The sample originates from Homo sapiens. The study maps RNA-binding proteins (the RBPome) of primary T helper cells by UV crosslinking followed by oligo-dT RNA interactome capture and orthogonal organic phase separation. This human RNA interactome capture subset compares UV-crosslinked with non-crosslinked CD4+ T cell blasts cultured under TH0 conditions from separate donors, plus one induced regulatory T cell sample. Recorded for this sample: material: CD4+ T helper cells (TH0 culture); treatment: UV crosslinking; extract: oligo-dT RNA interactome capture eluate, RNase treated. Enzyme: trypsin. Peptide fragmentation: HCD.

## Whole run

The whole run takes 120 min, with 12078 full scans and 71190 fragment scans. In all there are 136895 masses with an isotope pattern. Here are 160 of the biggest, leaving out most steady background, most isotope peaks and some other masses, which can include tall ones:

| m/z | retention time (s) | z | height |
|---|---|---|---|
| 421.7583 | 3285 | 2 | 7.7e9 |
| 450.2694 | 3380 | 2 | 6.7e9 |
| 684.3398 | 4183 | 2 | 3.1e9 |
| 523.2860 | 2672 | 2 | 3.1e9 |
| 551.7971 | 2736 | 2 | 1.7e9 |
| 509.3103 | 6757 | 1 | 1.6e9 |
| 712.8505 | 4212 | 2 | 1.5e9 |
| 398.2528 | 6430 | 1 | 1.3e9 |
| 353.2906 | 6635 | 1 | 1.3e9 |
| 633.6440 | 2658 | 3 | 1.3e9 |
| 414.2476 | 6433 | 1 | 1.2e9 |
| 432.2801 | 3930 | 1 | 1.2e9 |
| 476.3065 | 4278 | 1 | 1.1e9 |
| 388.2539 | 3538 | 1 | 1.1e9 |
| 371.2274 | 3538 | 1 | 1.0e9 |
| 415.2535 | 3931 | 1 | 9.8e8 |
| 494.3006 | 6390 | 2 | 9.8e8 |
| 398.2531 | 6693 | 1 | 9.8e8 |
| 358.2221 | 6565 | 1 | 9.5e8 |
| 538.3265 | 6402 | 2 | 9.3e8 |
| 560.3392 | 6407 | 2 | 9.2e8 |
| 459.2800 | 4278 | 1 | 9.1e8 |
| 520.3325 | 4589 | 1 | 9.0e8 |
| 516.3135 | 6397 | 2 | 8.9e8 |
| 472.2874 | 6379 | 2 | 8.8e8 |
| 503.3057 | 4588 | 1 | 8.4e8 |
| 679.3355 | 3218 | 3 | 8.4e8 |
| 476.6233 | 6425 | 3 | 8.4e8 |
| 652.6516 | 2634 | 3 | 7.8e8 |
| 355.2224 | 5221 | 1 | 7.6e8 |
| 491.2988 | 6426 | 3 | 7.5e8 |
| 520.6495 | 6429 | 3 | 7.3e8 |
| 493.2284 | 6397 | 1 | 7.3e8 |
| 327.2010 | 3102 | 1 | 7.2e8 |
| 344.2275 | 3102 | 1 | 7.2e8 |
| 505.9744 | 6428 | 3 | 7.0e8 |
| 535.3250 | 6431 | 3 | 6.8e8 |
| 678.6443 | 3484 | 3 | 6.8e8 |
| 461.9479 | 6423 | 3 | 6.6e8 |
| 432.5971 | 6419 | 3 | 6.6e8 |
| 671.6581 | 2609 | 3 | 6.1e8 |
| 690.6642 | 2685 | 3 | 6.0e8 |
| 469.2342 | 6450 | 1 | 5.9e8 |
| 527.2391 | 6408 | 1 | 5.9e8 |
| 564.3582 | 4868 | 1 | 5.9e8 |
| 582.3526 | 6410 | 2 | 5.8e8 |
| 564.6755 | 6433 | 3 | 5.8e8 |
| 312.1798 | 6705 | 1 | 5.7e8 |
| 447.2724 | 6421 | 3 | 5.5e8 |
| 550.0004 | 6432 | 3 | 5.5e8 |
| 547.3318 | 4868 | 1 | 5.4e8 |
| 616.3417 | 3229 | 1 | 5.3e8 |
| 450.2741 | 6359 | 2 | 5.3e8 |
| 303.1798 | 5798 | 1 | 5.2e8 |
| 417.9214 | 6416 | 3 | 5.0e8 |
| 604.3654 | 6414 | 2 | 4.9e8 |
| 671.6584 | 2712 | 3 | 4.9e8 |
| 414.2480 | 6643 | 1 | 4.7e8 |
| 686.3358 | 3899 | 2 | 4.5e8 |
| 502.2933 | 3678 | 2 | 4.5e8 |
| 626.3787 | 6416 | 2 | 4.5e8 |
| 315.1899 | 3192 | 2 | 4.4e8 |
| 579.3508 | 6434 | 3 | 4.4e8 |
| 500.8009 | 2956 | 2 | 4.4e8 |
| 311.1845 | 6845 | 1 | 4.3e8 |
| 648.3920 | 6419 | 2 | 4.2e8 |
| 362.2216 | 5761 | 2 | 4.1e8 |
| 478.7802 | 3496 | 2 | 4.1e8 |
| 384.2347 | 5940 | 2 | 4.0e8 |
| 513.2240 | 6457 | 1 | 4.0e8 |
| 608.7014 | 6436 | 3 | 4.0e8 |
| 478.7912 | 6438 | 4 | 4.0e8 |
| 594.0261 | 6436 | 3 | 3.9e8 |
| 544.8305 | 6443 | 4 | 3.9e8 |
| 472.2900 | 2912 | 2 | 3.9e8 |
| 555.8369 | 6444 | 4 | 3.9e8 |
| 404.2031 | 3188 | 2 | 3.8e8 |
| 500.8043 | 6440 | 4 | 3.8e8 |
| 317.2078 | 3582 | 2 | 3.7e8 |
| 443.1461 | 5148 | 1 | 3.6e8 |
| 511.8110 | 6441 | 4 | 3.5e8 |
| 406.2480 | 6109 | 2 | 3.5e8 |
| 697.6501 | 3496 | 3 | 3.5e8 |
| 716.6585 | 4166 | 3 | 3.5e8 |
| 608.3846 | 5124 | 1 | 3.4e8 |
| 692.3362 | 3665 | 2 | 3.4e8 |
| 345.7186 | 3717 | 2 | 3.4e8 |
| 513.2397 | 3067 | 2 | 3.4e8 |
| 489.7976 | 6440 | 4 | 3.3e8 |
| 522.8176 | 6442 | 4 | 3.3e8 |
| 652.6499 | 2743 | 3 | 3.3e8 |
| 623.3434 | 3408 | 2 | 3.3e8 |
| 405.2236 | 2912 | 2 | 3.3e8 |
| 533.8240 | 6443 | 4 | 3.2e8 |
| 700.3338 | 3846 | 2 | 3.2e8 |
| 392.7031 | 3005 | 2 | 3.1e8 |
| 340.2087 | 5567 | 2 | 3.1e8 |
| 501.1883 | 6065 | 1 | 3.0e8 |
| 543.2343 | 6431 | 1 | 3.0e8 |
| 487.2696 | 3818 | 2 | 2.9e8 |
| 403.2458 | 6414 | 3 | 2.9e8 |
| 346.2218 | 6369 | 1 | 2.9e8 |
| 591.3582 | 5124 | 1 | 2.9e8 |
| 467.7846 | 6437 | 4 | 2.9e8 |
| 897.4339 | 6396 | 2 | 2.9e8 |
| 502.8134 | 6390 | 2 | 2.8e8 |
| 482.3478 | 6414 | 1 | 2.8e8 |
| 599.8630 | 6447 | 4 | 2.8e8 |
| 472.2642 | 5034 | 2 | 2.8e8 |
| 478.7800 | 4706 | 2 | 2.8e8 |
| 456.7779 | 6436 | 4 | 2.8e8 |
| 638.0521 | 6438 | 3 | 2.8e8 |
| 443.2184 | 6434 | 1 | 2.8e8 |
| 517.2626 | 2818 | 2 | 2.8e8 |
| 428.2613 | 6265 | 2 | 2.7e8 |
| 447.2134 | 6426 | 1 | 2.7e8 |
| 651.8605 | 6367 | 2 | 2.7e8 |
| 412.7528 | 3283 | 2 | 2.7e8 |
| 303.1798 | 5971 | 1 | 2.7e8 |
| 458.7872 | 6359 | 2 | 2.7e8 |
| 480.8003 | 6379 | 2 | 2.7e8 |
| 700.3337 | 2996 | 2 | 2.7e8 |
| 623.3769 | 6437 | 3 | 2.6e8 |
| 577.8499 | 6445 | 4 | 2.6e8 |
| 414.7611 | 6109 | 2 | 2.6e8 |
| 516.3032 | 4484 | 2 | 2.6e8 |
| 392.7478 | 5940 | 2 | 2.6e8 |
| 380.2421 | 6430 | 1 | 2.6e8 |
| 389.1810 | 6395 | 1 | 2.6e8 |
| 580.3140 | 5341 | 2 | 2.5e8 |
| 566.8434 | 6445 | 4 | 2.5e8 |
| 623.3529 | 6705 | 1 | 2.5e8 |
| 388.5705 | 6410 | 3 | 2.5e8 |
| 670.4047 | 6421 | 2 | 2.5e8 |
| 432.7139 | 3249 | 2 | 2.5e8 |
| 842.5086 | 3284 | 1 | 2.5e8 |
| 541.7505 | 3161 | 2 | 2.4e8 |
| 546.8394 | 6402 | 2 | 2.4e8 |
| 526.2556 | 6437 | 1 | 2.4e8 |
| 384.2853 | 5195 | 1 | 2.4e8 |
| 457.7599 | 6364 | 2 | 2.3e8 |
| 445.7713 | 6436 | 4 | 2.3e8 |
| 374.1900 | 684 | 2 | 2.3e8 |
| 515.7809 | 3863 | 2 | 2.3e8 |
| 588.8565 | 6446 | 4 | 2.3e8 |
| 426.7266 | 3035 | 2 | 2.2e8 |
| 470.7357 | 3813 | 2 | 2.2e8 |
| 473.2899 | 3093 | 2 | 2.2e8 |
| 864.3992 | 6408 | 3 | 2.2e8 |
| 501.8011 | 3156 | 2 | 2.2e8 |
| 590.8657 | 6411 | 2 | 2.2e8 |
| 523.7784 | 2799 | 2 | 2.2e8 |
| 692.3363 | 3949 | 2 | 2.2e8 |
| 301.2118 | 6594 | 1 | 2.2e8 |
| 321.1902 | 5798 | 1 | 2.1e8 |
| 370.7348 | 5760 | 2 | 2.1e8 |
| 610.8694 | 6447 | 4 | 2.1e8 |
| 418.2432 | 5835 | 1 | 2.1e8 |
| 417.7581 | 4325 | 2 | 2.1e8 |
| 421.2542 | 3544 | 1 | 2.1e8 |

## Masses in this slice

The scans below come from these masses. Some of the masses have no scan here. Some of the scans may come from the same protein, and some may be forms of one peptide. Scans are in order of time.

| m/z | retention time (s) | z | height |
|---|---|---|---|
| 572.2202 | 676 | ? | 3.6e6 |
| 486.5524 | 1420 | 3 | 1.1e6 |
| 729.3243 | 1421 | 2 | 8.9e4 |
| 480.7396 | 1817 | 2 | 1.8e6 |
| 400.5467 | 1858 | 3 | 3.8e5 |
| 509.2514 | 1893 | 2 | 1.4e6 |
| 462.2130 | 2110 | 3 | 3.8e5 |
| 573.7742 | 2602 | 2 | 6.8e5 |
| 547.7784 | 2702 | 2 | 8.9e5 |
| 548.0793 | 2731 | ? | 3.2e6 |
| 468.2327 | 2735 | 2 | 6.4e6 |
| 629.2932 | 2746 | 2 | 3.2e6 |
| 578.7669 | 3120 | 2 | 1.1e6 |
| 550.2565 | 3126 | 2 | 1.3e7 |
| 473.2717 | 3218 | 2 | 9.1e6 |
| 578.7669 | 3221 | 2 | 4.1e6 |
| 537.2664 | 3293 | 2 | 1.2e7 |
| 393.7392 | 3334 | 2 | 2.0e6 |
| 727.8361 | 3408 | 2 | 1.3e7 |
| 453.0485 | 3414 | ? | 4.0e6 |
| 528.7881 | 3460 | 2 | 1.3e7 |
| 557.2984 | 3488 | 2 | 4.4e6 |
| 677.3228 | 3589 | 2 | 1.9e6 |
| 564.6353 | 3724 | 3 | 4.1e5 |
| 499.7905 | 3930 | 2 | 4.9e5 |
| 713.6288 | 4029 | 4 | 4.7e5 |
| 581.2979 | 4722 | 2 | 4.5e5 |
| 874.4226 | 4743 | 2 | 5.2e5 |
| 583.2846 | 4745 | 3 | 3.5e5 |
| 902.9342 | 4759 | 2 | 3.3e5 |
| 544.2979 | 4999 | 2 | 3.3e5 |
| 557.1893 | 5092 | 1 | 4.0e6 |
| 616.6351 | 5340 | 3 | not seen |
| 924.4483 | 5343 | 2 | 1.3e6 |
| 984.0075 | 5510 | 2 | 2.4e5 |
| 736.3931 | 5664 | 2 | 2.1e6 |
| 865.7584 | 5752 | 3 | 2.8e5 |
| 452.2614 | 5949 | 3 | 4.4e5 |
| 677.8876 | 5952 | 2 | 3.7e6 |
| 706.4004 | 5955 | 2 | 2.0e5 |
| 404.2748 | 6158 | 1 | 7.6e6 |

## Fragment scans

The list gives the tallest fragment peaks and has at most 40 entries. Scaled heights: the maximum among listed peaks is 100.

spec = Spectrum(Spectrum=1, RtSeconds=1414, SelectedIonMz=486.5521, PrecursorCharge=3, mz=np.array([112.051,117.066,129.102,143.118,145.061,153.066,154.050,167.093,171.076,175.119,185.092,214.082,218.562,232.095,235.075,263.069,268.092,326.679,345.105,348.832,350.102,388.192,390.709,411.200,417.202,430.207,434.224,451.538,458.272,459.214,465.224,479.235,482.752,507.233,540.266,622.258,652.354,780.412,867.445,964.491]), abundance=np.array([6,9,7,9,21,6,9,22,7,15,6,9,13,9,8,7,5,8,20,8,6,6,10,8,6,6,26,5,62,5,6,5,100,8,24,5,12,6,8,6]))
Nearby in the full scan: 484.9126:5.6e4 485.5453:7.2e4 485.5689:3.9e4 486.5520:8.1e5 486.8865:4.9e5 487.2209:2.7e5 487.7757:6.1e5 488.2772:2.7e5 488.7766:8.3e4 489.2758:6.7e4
Annotation:
y1	175.119
y4	458.272
y5	652.354
y5^2+	326.679
y7	780.412
y7^2+	390.709
y8	867.445
y8^2+	434.224
y9	964.491
y9^2+	482.752
y10^2+	540.266
b2	145.061
b3	232.095
b3-H2O	214.082
a2	117.066
internal-PS	185.092
internal-SM[Oxidation]	235.075
internal-M[Oxidation]D	263.069
internal-SM[Oxidation]D	350.102
internal-PSGAH[Carbamidomethyl]	507.233
Likeliest peptide: SGSM[Oxidation]DPSGAH[Carbamidomethyl]PSVR
Posterior probability: 90%

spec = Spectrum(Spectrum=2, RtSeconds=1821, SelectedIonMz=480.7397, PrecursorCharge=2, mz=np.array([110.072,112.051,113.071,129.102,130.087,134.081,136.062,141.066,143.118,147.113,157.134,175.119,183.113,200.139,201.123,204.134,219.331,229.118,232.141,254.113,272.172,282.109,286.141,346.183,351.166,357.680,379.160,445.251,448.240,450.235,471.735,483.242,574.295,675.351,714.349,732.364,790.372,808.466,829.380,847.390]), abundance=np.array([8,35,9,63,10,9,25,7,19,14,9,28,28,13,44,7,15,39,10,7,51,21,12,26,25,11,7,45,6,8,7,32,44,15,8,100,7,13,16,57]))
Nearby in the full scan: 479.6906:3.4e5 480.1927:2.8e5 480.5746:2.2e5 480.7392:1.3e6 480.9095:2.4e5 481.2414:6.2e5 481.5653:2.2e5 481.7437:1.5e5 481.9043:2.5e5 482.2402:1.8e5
Annotation:
y1	175.119
y2	232.141
y3	346.183
y4	445.251
y5	574.295
y7	732.364
y8	847.390
b2	229.118
b3	286.141
y7-H2O	714.349
y7-H2O^2+	357.680
y8-H2O	829.380
a2	201.123
parent-H2O^2+	471.735
Likeliest peptide: LDGTEVNGR
Posterior probability: 99%

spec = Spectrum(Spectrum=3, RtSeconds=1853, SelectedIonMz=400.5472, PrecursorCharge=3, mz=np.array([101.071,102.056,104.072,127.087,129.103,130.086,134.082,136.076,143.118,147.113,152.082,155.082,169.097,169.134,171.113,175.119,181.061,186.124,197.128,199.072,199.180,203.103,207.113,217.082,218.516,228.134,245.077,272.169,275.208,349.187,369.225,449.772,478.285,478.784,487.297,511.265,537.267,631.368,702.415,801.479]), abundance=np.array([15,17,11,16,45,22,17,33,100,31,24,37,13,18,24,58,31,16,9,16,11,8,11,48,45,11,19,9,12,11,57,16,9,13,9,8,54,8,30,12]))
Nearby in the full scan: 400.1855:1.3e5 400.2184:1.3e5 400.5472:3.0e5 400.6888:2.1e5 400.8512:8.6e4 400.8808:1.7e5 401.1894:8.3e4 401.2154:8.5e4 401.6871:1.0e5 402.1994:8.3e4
Annotation:
y1	147.113
y2	275.208
y6	702.415
y7	801.479
y8^2+	449.772
y9^2+	478.285
b2	245.077
y1-H2O	129.103
y1-NH3	130.086
a2	217.082
imm. Q	101.071
imm. E	102.056
Likeliest peptide: DEGPVAEQVKK
Posterior probability: 99%

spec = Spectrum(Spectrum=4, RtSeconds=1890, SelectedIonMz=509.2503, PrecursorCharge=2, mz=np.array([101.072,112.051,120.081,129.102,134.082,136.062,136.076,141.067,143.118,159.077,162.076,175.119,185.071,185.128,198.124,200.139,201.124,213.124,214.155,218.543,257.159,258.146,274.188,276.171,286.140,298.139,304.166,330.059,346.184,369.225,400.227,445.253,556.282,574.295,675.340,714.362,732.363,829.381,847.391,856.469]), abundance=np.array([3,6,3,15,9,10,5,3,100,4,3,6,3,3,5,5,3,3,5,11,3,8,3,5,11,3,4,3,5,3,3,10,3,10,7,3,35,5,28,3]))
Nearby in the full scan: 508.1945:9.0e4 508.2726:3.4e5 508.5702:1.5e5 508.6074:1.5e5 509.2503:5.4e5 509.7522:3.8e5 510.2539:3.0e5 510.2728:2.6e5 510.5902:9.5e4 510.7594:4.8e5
Compared with scan 2, this peptide measures about 57.02 Da heavier. Recurring here: scan 2's y1, y3, y4, y5, y7 and y8. Shifted by that mass: scan 2's b2 to 286.140.
Annotation:
y1	175.119
y3	346.184
y4	445.253
y5	574.295
y6	675.340
y7	732.363
y8	847.391
b2	286.140
y5-H2O	556.282
y8-H2O	829.381
a1	143.118
a2	258.146
internal-GT-H2O	141.067
internal-GT	159.077
Likeliest peptide: [Carbamidomethyl]-LDGTEVNGR
Posterior probability: 85%

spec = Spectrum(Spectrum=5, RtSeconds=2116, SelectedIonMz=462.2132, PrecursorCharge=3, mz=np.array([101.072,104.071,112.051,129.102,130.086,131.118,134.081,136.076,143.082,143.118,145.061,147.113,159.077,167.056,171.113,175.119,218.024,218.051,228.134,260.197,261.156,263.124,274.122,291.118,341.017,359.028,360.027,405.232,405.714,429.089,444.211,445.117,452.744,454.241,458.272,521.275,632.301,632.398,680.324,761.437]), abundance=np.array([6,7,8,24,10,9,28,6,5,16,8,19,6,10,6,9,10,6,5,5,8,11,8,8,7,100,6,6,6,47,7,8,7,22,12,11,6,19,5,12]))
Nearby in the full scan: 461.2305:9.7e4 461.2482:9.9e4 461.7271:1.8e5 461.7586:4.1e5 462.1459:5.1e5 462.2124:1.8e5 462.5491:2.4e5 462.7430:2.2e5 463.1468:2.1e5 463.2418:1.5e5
Against scan 1, the neutral mass is about 73.02 Da lighter. Recurring here: scan 1's b2, y1 and y4.
Annotation:
y1	175.119
y4	458.272
y8^2+	405.714
y9^2+	454.241
b2	145.061
Likeliest peptide: SGSMDPSGAHPSVR
Posterior probability: 90%

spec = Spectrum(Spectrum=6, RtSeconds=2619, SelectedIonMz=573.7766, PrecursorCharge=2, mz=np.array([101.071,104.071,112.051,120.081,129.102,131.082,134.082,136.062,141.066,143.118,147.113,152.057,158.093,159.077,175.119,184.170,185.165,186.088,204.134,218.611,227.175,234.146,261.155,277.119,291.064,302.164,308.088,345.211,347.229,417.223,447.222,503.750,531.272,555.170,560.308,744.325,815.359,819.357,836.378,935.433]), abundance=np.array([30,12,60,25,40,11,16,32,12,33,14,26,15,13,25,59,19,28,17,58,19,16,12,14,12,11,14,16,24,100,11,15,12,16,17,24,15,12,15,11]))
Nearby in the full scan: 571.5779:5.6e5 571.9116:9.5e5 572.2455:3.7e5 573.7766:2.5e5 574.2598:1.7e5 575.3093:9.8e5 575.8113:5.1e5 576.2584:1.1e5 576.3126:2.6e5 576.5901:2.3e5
Annotation:
y1	147.113
y3	447.222
y4	560.308
y6	836.378
y7	935.433
y1-H2O	129.102
y6-NH3	819.357
Likeliest peptide: NPVM[Oxidation]ELNE[Carbamidomethyl]K
Posterior probability: 40%

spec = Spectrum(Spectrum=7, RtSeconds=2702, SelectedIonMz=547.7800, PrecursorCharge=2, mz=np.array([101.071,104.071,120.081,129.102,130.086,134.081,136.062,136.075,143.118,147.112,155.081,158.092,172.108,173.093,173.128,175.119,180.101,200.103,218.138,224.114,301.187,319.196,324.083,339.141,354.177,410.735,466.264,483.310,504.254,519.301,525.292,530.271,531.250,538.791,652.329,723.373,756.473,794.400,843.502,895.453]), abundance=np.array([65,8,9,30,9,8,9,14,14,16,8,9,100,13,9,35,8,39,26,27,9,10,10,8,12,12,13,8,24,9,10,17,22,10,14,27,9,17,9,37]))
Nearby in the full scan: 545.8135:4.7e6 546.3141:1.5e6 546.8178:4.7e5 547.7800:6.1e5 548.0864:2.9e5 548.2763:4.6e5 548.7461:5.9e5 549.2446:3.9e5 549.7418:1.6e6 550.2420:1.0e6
Annotation:
y1	147.112
y3	319.196
y4	466.264
y6	652.329
y7	723.373
y8	794.400
y9	895.453
b2	200.103
y1-H2O	129.102
y1-NH3	130.086
y3-H2O	301.187
b4-H2O	354.177
a1	101.071
a2	172.108
internal-AT-H2O	155.081
internal-AT	173.093
imm. F	120.081
Likeliest peptide: [Carbamidomethyl]-AATAAADFTAK
Posterior probability: 65%

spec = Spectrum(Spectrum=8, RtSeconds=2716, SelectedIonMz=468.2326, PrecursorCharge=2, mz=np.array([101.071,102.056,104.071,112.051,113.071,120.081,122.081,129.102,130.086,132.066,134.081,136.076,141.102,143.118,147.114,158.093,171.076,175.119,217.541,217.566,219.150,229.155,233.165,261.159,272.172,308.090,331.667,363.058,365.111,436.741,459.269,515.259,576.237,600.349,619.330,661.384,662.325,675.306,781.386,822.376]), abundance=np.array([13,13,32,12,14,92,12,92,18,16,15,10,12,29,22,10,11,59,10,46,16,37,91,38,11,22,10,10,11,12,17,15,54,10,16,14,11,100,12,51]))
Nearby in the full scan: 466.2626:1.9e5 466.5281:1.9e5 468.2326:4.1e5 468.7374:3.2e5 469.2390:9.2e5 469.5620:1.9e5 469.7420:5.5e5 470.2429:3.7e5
Annotation:
y1	175.119
y4	576.237
y5	675.306
y6	822.376
b2	261.159
y1-NH3	158.093
a2	233.165
imm. F	120.081
Likeliest peptide: IFVND[Carbamidomethyl]DR
Posterior probability: 40%
Close rivals: IFVNDD[Carbamidomethyl]R 30%
The peaks do not settle the modification site.

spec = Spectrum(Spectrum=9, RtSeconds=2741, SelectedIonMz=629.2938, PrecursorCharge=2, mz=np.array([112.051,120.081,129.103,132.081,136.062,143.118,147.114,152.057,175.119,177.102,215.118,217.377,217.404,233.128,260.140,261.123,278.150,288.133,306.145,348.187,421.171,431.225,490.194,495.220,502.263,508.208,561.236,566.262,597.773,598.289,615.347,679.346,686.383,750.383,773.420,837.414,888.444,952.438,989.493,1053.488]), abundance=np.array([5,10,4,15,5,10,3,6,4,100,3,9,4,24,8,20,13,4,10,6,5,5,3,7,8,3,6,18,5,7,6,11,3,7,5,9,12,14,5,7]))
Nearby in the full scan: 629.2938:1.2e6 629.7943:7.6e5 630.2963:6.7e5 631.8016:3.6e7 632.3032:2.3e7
Annotation:
y1	147.114
y3	348.187
y4	495.220
y5	566.262
y6	679.346
y7	750.383
y8	837.414
y9	952.438
y10	1053.488
b2	306.145
b3	421.171
b4	508.208
y1-H2O	129.103
y4-CH4SO	431.225
y5-CH4SO	502.263
y6-CH4SO	615.347
y7-CH4SO	686.383
y8-CH4SO	773.420
y9-CH4SO	888.444
y10-CH4SO	989.493
b2-H2O	288.133
b4-H2O	490.194
b5-H2O	561.236
a1	177.102
a2	278.150
imm. F	120.081
Likeliest peptide: [Carbamidomethyl]-FTDSAIAM[Oxidation]NSK
Posterior probability: 90%

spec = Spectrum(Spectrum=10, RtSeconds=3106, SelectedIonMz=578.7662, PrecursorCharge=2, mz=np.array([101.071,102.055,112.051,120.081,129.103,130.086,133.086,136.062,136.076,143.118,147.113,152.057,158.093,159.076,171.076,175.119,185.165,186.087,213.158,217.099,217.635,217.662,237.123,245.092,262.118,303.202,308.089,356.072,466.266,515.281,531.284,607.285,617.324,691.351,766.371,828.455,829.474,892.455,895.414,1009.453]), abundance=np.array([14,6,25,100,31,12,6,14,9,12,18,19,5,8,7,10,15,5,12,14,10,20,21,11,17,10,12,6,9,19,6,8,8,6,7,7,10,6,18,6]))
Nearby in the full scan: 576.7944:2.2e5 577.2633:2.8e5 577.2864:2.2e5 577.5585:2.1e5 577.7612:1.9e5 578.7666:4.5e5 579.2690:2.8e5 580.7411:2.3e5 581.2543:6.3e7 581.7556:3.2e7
Annotation:
y1	147.113
y3	303.202
y4	466.266
y6	766.371
y7	895.414
y8	1009.453
b2	262.118
y1-H2O	129.103
y1-NH3	130.086
b2-NH3	245.092
imm. E	102.055
imm. F	120.081
imm. Y	136.076
Likeliest peptide: FNEE[Carbamidomethyl]NYGVK
Posterior probability: 70%

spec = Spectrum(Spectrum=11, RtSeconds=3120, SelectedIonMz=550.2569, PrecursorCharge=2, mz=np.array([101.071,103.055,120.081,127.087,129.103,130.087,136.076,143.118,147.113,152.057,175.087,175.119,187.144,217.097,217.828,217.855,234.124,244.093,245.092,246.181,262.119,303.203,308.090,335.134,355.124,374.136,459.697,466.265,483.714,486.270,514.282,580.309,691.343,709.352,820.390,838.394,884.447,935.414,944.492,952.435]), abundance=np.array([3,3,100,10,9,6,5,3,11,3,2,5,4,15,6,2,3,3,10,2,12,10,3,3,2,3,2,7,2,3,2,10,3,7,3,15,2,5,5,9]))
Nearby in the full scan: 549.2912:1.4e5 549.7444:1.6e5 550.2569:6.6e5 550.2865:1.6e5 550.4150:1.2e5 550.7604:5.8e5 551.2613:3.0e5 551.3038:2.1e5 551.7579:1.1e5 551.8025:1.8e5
Annotation:
y1	147.113
y2	246.181
y3	303.203
y4	466.265
y5	580.309
y6	709.352
y7	838.394
y8	952.435
b2	262.119
y1-H2O	129.103
y1-NH3	130.087
y6-H2O	691.343
y7-H2O	820.390
y8-NH3	935.414
b2-NH3	245.092
b3-NH3	374.136
a2	234.124
internal-NE	244.093
internal-NYG	335.134
imm. F	120.081
imm. Y	136.076
Likeliest peptide: FNEENYGVK
Posterior probability: 99%

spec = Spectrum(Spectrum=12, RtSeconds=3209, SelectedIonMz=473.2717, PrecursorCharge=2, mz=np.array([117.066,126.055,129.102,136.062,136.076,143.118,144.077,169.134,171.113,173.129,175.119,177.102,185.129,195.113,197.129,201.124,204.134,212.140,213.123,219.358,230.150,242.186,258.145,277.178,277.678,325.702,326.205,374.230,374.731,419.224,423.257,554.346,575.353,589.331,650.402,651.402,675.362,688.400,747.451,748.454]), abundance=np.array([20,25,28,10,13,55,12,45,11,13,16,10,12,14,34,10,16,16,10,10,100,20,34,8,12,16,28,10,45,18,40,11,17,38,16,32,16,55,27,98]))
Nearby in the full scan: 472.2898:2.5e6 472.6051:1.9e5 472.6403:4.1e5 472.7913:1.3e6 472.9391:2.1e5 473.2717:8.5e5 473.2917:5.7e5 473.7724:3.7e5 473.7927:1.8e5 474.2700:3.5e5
Annotation: no ion series assigned
Likeliest peptide: unknown

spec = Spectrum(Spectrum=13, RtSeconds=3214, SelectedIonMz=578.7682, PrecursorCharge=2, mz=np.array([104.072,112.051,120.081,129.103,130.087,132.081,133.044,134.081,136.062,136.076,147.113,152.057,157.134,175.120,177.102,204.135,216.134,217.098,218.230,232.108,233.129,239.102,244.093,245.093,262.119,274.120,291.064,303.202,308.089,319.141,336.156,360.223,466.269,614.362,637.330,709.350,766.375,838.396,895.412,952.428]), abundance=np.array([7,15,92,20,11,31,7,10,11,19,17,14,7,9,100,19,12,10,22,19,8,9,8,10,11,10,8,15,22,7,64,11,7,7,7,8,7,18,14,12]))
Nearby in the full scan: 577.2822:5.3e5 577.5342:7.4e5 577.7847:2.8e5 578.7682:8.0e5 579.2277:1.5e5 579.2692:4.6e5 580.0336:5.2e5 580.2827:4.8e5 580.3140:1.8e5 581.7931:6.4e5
Annotation:
y1	147.113
y3	303.202
y4	466.269
y6	709.350
y7	838.396
y8	952.428
b2	319.141
y1-H2O	129.103
y1-NH3	130.087
a1	177.102
internal-NE	244.093
imm. F	120.081
imm. Y	136.076
Likeliest peptide: [Carbamidomethyl]-FNEENYGVK
Posterior probability: 35%
Close rivals: FNEE[Carbamidomethyl]NYGVK 15%; FNE[Carbamidomethyl]ENYGVK 15%
The peaks do not settle the modification site.

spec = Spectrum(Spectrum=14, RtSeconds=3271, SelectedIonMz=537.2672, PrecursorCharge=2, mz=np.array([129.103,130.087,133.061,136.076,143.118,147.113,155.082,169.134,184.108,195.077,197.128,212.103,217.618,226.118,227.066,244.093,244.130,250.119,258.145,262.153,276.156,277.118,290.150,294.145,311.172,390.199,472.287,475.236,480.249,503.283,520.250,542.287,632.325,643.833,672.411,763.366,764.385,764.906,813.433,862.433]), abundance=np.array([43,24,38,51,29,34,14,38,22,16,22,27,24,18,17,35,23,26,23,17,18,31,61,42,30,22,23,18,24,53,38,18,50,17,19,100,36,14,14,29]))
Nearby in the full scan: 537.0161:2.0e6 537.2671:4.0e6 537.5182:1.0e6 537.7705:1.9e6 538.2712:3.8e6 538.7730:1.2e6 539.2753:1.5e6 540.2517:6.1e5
Annotation:
y1	147.113
y2	276.156
y3	390.199
y4	503.283
y5	632.325
y6	763.366
y7	862.433
y8^2+	480.249
b2	212.103
b3	311.172
y1-H2O	129.103
y1-NH3	130.087
y2-H2O	258.145
b2-NH3	195.077
b3-NH3	294.145
a2	184.108
internal-PV-CO	169.134
internal-PV	197.128
internal-NE	244.093
Likeliest peptide: NPVMELNEK
Posterior probability: 99%

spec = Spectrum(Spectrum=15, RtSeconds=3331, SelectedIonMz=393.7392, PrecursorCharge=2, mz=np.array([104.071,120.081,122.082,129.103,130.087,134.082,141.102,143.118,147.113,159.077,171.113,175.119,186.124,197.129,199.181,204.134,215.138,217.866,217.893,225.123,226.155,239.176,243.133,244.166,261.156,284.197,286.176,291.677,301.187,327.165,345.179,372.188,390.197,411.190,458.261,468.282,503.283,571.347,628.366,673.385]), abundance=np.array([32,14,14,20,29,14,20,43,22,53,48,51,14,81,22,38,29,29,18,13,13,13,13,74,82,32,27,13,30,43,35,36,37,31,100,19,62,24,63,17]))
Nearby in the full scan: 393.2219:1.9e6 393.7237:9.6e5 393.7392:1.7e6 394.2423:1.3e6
Annotation:
y1	147.113
y7	673.385
b2	171.113
y1-H2O	129.103
y1-NH3	130.087
a2	143.118
Likeliest peptide: LGVT[Dehydrated]SISK
Posterior probability: 45%
Close rivals: LGVTSIS[Dehydrated]K 20%; LGVTS[Dehydrated]ISK 20%
The peaks do not settle the modification site.

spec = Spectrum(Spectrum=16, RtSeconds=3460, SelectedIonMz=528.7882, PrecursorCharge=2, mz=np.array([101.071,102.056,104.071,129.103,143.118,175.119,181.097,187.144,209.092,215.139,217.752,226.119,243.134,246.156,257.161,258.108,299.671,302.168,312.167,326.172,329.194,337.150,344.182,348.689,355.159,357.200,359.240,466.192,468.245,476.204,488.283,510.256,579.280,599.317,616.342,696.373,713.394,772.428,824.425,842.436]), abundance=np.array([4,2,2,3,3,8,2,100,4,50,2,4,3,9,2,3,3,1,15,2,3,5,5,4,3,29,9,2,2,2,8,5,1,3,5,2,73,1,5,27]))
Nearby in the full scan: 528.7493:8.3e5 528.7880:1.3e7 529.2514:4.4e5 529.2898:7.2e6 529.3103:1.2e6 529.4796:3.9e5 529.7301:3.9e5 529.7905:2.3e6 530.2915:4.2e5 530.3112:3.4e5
Annotation:
y1	175.119
y2	246.156
y3	359.240
y4	488.283
y5	616.342
y6	713.394
y6^2+	357.200
y7	842.436
b2	215.139
b3	344.182
y5-NH3	599.317
y5-H2O^2+	299.671
y6-NH3	696.373
y6-NH3^2+	348.689
y7-H2O	824.425
b3-H2O	326.172
a2	187.144
internal-PQ	226.119
internal-LE	243.134
internal-QE	258.108
internal-EPQ-H2O	337.150
internal-EPQ	355.159
internal-LEPQ	468.245
imm. Q	101.071
imm. E	102.056
Likeliest peptide: TLEPQELAR
Posterior probability: 99%

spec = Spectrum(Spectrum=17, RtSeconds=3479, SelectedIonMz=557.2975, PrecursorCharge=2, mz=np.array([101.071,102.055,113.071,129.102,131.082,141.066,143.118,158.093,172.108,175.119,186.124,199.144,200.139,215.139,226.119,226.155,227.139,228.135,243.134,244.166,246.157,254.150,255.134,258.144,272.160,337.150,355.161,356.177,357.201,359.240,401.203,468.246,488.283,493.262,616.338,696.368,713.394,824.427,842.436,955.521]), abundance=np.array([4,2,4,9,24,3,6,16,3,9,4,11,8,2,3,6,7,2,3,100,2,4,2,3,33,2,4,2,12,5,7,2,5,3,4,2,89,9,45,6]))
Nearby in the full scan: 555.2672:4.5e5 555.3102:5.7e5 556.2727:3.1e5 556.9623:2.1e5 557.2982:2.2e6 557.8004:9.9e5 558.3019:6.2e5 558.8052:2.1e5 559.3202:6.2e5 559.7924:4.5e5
Against scan 16, the neutral mass is about 57.02 Da heavier. Shared peaks include scan 16's y1, y2, y3, y4, y5, y6, y6^2+ and y7. Shifted by that mass: that scan's b2 to 272.160, b3 to 401.203.
Annotation:
y1	175.119
y2	246.157
y3	359.240
y4	488.283
y5	616.338
y6	713.394
y6^2+	357.201
y7	842.436
y8	955.521
b2	272.160
b3	401.203
y1-NH3	158.093
y6-NH3	696.368
y7-H2O	824.427
b2-H2O	254.150
a1	131.082
a2	244.166
internal-LE-CO	215.139
internal-PQ	226.119
internal-LE	243.134
internal-EPQ-H2O	337.150
internal-EPQ	355.161
internal-LEPQ	468.246
imm. Q	101.071
imm. E	102.055
Likeliest peptide: [Carbamidomethyl]-TLEPQELAR
Posterior probability: 80%

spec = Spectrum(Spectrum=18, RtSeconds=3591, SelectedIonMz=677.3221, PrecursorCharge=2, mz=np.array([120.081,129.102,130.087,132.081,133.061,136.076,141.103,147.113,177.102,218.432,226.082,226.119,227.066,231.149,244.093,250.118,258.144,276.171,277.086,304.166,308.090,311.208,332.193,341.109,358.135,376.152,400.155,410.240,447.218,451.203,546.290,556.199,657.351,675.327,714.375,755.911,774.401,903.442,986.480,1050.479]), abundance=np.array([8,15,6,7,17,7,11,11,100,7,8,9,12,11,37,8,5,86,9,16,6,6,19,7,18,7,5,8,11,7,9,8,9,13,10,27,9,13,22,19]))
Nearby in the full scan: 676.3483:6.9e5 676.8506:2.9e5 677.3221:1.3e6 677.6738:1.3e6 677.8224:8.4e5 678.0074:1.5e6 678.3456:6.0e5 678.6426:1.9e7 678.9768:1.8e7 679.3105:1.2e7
Annotation:
y1	147.113
y3	332.193
y4	447.218
y5	546.290
y6	675.327
y7	774.401
y8	903.442
y9	1050.479
b2	304.166
b3	451.203
y1-H2O	129.102
y1-NH3	130.087
y2-NH3	258.144
y9-CH4SO	986.480
a1	177.102
a2	276.171
internal-M[Oxidation]E	277.086
internal-VM[Oxidation]E	376.152
imm. F	120.081
Likeliest peptide: [Carbamidomethyl]-FVM[Oxidation]EVEVDGQK
Posterior probability: 70%

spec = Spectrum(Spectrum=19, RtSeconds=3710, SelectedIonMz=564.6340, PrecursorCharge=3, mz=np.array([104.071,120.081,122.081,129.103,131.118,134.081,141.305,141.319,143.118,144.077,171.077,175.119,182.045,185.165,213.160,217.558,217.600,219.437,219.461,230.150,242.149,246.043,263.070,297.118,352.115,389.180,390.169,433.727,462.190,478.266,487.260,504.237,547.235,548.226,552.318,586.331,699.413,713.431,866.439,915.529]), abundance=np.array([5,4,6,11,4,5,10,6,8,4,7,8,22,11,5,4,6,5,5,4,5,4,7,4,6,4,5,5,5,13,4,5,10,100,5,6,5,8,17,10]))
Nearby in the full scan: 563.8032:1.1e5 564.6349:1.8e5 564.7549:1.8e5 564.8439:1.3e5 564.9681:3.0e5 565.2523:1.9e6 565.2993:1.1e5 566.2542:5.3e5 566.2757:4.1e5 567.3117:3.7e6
Annotation:
y1	175.119
y5	487.260
y6	586.331
y7	699.413
y10^2+	552.318
b2	242.149
b3	389.180
Likeliest peptide: LQM[Oxidation]EAPH[Carbamidomethyl]IIVGTPGR
Posterior probability: 35%

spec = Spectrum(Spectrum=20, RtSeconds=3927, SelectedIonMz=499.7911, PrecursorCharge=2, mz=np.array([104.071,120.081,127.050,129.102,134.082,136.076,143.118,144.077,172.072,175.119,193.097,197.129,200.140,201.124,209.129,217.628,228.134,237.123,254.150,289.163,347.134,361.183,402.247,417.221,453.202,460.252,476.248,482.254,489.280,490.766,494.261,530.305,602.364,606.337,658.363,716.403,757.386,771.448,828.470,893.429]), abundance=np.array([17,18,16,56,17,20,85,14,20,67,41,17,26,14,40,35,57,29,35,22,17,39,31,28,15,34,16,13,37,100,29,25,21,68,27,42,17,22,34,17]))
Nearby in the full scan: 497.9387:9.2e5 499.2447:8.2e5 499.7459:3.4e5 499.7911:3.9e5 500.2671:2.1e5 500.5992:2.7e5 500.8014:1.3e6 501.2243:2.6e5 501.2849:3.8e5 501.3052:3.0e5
Annotation:
y1	175.119
y4	417.221
y5	530.305
y6	658.363
y7	771.448
y8	828.470
b2	228.134
a1	143.118
a2	200.140
Likeliest peptide: [Carbamidomethyl]-LGLQLGQGR
Posterior probability: 80%

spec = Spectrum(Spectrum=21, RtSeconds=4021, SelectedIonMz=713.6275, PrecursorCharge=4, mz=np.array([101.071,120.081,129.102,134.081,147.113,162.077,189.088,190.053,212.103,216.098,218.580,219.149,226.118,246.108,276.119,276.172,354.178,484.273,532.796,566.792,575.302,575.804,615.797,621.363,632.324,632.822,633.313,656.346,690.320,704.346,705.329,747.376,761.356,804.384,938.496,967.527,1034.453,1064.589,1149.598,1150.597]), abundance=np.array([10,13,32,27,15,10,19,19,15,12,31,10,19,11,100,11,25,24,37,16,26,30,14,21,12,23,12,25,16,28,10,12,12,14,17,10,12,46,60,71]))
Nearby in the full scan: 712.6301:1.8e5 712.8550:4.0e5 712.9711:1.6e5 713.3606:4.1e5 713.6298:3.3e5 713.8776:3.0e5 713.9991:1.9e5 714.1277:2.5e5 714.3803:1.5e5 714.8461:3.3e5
Annotation:
y9	967.527
y9^2+	484.273
y10	1064.589
y10^2+	532.796
b1	190.053
b5	656.346
imm. Q	101.071
Likeliest peptide: [Acetyl]-M[Oxidation]LKPQPLQQPSQPQQPPPTQQAVAR
Posterior probability: 60%

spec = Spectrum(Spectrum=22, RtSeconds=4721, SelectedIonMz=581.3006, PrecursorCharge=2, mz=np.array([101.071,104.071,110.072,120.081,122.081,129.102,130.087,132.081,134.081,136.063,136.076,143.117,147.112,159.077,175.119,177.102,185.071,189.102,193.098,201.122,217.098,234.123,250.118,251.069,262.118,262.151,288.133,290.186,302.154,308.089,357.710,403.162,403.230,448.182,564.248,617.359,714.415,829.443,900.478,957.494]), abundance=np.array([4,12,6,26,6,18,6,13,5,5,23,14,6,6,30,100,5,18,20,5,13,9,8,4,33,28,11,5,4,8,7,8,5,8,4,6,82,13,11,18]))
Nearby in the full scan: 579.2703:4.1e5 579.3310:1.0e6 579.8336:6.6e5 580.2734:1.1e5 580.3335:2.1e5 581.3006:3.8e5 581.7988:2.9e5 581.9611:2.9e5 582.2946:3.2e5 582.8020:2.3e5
Annotation:
y1	175.119
y3	403.230
y5	617.359
y6	714.415
y6^2+	357.710
y7	829.443
y8	900.478
y9	957.494
b2	262.118
b4	448.182
a1	177.102
a2	234.123
imm. F	120.081
Likeliest peptide: [Carbamidomethyl]-FGADPTLLDR
Posterior probability: 85%

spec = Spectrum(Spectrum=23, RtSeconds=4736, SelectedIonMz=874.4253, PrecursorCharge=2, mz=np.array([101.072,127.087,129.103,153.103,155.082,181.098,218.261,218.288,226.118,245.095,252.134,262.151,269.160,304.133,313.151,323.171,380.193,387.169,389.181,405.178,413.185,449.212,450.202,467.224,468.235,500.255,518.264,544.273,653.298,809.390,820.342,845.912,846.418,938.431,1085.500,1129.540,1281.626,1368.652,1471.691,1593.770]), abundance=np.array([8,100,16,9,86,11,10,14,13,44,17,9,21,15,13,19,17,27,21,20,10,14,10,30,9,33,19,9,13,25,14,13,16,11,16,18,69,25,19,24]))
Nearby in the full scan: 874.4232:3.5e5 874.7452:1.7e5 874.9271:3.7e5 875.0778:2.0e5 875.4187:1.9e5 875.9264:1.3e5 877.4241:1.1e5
Annotation:
y2	262.151
y5	653.298
y7	809.390
y8	938.431
y9	1085.500
y11	1281.626
y12	1368.652
y14	1593.770
y15^2+	845.912
b2	155.082
b3	252.134
b4	380.193
b5	467.224
b5-H2O	449.212
b5-NH3	450.202
a2	127.087
internal-PQ	226.118
internal-PQS	313.151
internal-PPQ	323.171
imm. Q	101.072
y15^2+ M+1	846.418
Likeliest peptide: GPPQSPVFEGVYNNSR
Posterior probability: 99%

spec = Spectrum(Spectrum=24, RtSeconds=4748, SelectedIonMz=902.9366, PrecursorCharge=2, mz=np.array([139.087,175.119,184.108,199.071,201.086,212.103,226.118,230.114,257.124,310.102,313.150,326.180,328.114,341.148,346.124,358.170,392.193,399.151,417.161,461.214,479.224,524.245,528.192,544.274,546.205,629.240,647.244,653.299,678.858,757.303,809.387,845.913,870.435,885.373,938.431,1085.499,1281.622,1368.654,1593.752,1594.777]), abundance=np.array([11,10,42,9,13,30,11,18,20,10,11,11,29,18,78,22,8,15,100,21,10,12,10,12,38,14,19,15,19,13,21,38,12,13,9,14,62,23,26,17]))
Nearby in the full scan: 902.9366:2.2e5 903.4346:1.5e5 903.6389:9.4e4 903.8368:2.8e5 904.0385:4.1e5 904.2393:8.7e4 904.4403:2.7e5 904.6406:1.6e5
Relative to scan 23, this peptide measures about 57.02 Da heavier. Recurring here: that scan's y5, y7, y8, y9, y11, y12, y14 and y15^2+. Shifted by that mass: that scan's b2 to 212.103, b5 to 524.245.
Annotation:
y1	175.119
y5	653.299
y7	809.387
y8	938.431
y9	1085.499
y11	1281.622
y12	1368.654
y14	1593.752
y15^2+	845.913
b2	212.103
b5	524.245
a2	184.108
internal-PQS	313.150
Likeliest peptide: [Carbamidomethyl]-GPPQSPVFEGVYNNSR
Posterior probability: 85%

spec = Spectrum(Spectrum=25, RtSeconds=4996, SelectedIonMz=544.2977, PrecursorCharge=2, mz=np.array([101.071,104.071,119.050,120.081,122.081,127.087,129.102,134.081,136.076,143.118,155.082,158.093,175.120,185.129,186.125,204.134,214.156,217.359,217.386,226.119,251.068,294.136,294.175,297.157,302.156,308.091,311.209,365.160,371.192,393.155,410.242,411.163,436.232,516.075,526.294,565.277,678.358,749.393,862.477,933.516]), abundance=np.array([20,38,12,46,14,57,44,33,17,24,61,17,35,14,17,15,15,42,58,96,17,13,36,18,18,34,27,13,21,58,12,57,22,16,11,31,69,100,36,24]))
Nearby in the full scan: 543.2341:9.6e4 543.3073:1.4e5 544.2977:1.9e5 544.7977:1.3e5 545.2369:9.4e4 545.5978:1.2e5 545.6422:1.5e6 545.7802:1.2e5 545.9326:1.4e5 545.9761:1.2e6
Annotation:
y1	175.120
y3	436.232
y4	565.277
y5	678.358
y6	749.393
y7	862.477
y8	933.516
b2	155.082
b3	226.119
b5	410.242
y1-NH3	158.093
a2	127.087
internal-AL	185.129
imm. F	120.081
Likeliest peptide: GPALALEFNR
Posterior probability: 99%

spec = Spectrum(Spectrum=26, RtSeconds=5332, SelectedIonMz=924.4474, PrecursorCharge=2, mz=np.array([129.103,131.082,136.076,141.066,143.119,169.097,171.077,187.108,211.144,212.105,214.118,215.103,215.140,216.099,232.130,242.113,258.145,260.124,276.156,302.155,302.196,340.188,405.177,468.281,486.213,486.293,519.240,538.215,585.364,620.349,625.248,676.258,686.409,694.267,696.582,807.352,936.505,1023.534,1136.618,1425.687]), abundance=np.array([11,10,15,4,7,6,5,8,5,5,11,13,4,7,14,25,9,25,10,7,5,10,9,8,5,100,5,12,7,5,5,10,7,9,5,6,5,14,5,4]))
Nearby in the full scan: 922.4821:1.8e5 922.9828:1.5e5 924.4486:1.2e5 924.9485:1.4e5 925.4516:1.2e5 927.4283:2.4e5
Annotation:
y2	276.156
y4	486.293
y5	585.364
y6	686.409
y8	936.505
y9	1023.534
y10	1136.618
b2	260.124
b4	538.215
b5	625.248
y1-H2O	129.103
y2-H2O	258.145
y4-H2O	468.281
b2-H2O	242.113
b3-H2O	405.177
b6-H2O	694.267
b7-H2O	807.352
a1	131.082
a2	232.130
internal-PL	211.144
internal-PLE	340.188
imm. Y	136.076
Likeliest peptide: [Carbamidomethyl]-TTYDSSLSSYTVPLEK
Posterior probability: 75%

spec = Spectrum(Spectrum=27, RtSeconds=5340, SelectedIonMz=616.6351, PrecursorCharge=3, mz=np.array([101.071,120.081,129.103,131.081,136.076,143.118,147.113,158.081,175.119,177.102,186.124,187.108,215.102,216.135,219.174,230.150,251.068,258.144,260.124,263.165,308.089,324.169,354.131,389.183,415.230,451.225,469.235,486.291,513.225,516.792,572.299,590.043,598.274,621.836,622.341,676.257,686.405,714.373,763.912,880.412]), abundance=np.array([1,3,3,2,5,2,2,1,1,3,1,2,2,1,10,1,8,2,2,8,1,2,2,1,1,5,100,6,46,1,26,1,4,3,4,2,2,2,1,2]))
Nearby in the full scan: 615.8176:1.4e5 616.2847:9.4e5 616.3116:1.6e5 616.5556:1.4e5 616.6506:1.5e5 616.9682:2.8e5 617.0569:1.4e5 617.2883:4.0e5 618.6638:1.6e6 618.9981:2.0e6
Annotation:
y1	147.113
y4	486.291
y6	686.405
b2	260.124
y1-H2O	129.103
y2-H2O	258.144
a1	131.081
imm. Y	136.076
Likeliest peptide: [Carbamidomethyl]-TTYDSSLSSYTVPLEK
Posterior probability: 35%

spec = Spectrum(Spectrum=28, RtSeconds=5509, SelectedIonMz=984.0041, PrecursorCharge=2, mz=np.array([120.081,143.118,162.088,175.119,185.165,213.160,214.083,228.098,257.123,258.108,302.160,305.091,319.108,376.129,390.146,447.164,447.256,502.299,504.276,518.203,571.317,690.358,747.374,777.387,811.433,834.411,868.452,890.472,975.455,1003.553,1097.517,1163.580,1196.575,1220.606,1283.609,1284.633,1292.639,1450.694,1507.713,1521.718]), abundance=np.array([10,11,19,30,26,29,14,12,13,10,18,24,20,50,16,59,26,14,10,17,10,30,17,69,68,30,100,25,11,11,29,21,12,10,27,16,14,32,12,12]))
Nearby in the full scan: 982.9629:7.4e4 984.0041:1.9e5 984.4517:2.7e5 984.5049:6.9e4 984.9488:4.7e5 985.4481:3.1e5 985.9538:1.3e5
Annotation:
y1	175.119
y4	502.299
y7	868.452
y9	1097.517
y10	1196.575
y11	1283.609
b2	213.160
b6	571.317
a2	185.165
internal-AGE	258.108
Likeliest peptide: VLAGETLSVNDPPD[Carbamidomethyl]VLDR
Posterior probability: 20%
Close rivals: VLAGETLSVND[Carbamidomethyl]PPDVLDR 15%
The peaks do not settle the modification site.

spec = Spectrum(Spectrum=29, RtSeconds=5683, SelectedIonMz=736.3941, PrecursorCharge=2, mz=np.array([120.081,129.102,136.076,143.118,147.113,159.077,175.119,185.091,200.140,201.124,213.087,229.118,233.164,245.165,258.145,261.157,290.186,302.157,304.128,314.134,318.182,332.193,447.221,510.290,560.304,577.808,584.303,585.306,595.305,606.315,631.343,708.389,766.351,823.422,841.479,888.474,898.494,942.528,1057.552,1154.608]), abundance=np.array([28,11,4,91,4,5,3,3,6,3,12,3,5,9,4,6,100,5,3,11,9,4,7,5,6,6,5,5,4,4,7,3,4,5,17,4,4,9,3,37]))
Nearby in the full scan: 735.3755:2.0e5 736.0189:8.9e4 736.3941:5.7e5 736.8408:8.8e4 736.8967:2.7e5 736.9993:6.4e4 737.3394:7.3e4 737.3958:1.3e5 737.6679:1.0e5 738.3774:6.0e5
Annotation: no ion series assigned
Likeliest peptide: not identified

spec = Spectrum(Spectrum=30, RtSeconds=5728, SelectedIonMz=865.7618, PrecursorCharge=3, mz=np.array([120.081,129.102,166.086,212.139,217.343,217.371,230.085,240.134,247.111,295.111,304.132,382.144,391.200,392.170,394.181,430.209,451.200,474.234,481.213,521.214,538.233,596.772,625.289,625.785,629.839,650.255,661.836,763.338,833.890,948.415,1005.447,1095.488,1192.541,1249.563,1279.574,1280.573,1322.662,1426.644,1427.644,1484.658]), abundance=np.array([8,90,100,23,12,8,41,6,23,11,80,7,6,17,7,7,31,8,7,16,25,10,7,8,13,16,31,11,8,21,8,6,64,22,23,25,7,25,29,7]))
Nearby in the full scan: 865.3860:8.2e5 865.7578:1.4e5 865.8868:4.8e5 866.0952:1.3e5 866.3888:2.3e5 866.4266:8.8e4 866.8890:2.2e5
Annotation: no ion series assigned
Likeliest peptide: no confident match

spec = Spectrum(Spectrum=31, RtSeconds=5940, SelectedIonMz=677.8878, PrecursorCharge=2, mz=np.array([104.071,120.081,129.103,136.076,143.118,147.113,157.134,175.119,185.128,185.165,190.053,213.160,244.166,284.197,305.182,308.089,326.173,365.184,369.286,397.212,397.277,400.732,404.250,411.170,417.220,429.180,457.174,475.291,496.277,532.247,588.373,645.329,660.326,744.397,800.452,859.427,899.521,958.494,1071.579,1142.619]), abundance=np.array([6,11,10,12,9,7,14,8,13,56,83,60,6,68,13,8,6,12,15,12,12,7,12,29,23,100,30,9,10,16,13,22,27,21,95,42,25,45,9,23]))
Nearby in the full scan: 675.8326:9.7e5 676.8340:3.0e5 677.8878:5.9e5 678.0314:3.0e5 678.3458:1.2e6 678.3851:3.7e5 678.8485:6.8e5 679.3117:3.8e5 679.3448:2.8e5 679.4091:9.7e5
Annotation:
y1	175.119
y3	417.220
y4	532.247
y5	645.329
y6	744.397
y7	859.427
y8	958.494
y9	1071.579
y10	1142.619
b2	213.160
b3	284.197
b4	397.277
a2	185.165
a4	369.286
internal-AI-CO	157.134
internal-AI	185.128
Likeliest peptide: LVAIVDVIDQNR
Posterior probability: 99%

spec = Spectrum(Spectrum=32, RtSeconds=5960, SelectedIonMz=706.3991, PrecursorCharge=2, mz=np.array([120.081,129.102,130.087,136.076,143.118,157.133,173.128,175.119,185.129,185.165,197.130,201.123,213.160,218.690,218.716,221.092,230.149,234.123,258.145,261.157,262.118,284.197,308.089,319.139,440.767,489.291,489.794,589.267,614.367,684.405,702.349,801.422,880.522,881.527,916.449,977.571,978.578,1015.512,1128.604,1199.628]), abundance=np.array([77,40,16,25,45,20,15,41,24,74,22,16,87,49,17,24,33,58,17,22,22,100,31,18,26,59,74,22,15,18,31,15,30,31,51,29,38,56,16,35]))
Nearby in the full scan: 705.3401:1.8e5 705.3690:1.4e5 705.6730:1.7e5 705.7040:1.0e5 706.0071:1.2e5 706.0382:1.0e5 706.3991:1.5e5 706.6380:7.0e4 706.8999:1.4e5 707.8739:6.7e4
Compared with scan 31, this peptide measures about 57.02 Da heavier. Shared peaks include that scan's b2, b3 and y1. Moved by the same mass: that scan's y4 to 589.267, y5 to 702.349, y6 to 801.422, y7 to 916.449, y8 to 1015.512.
Annotation:
y1	175.119
y4	589.267
y5	702.349
y6	801.422
y7	916.449
y8	1015.512
y9	1128.604
y10	1199.628
b2	213.160
b3	284.197
b9-H2O	977.571
a2	185.165
Likeliest peptide: LVAIVDVID[Carbamidomethyl]QNR
Posterior probability: 70%

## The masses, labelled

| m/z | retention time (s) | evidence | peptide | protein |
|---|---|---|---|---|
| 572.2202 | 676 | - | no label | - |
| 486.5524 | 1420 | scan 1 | SGSM[Oxidation]DPSGAH[Carbamidomethyl]PSVR | KHDRBS1 |
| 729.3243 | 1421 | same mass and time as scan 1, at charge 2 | SGSM[Oxidation]DPSGAH[Carbamidomethyl]PSVR | KHDRBS1 |
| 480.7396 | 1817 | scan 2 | LDGTEVNGR | SRSF4 |
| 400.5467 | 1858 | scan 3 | DEGPVAEQVKK | ATXN2L |
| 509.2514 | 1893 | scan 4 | [Carbamidomethyl]-LDGTEVNGR | SRSF4 |
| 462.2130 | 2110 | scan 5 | SGSMDPSGAHPSVR | KHDRBS1 |
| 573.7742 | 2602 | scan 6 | NPVM[Oxidation]ELNE[Carbamidomethyl]K (only a guess) | ILF3 (or a close relative), if the peptide is right |
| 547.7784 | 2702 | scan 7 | [Carbamidomethyl]-AATAAADFTAK (uncertain) | STRAP, if the peptide is right |
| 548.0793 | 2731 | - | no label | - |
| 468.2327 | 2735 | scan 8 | IFVND[Carbamidomethyl]DR (only a guess) | ILF3, if the peptide is right |
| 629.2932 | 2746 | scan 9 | [Carbamidomethyl]-FTDSAIAM[Oxidation]NSK | ATXN2L |
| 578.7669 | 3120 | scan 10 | FNEE[Carbamidomethyl]NYGVK (uncertain) | ATXN2L, if the peptide is right |
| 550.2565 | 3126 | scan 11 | FNEENYGVK | ATXN2L |
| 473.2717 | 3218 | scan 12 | no label | - |
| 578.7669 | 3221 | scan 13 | [Carbamidomethyl]-FNEENYGVK (only a guess) | ATXN2L, if the peptide is right |
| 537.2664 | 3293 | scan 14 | NPVMELNEK | ILF3 (or a close relative) |
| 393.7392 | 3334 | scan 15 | LGVT[Dehydrated]SISK (site uncertain) | TTN |
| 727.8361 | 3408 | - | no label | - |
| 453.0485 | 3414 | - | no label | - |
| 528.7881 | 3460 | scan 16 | TLEPQELAR | ATXN2L |
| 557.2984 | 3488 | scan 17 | [Carbamidomethyl]-TLEPQELAR (uncertain) | ATXN2L, if the peptide is right |
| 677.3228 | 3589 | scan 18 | [Carbamidomethyl]-FVM[Oxidation]EVEVDGQK (uncertain) | ILF3 (or a close relative), if the peptide is right |
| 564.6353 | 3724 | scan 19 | LQM[Oxidation]EAPH[Carbamidomethyl]IIVGTPGR (only a guess) | EIF4A1, if the peptide is right |
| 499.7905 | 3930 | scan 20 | [Carbamidomethyl]-LGLQLGQGR (uncertain) | HELZ2, if the peptide is right |
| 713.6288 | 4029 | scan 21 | [Acetyl]-M[Oxidation]LKPQPLQQPSQPQQPPPTQQAVAR (uncertain) | ATXN2L, if the peptide is right |
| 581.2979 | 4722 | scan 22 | [Carbamidomethyl]-FGADPTLLDR | TRANK1 |
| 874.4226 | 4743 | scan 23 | GPPQSPVFEGVYNNSR | ATXN2L |
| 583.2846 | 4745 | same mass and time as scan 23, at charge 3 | GPPQSPVFEGVYNNSR | ATXN2L |
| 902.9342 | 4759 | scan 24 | [Carbamidomethyl]-GPPQSPVFEGVYNNSR | ATXN2L |
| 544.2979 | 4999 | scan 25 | GPALALEFNR | HELZ2 |
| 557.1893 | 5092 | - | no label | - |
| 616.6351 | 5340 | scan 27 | [Carbamidomethyl]-TTYDSSLSSYTVPLEK (only a guess) | ATXN2L, if the peptide is right |
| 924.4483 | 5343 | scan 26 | [Carbamidomethyl]-TTYDSSLSSYTVPLEK (uncertain) | ATXN2L, if the peptide is right |
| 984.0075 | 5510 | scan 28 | VLAGETLSVNDPPD[Carbamidomethyl]VLDR (only a guess) | ILF3, if the peptide is right |
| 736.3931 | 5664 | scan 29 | no label | - |
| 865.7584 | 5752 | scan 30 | no label | - |
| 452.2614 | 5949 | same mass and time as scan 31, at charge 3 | LVAIVDVIDQNR | RPL14 |
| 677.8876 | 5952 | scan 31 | LVAIVDVIDQNR | RPL14 |
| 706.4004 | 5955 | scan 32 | LVAIVDVID[Carbamidomethyl]QNR (uncertain) | RPL14, if the peptide is right |
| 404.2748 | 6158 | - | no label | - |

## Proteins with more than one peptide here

- Scans 3, 9, 11, 16, 23 and 24: 5 peptides of Ataxin-2-like protein (ATXN2L, Q8WWM7). These scans cover residues 107-122, 208-218, 259-267, 517-525 and 646-656 of its 1075 residues. Scans 10, 13, 17, 21, 26 and 27 may belong here too.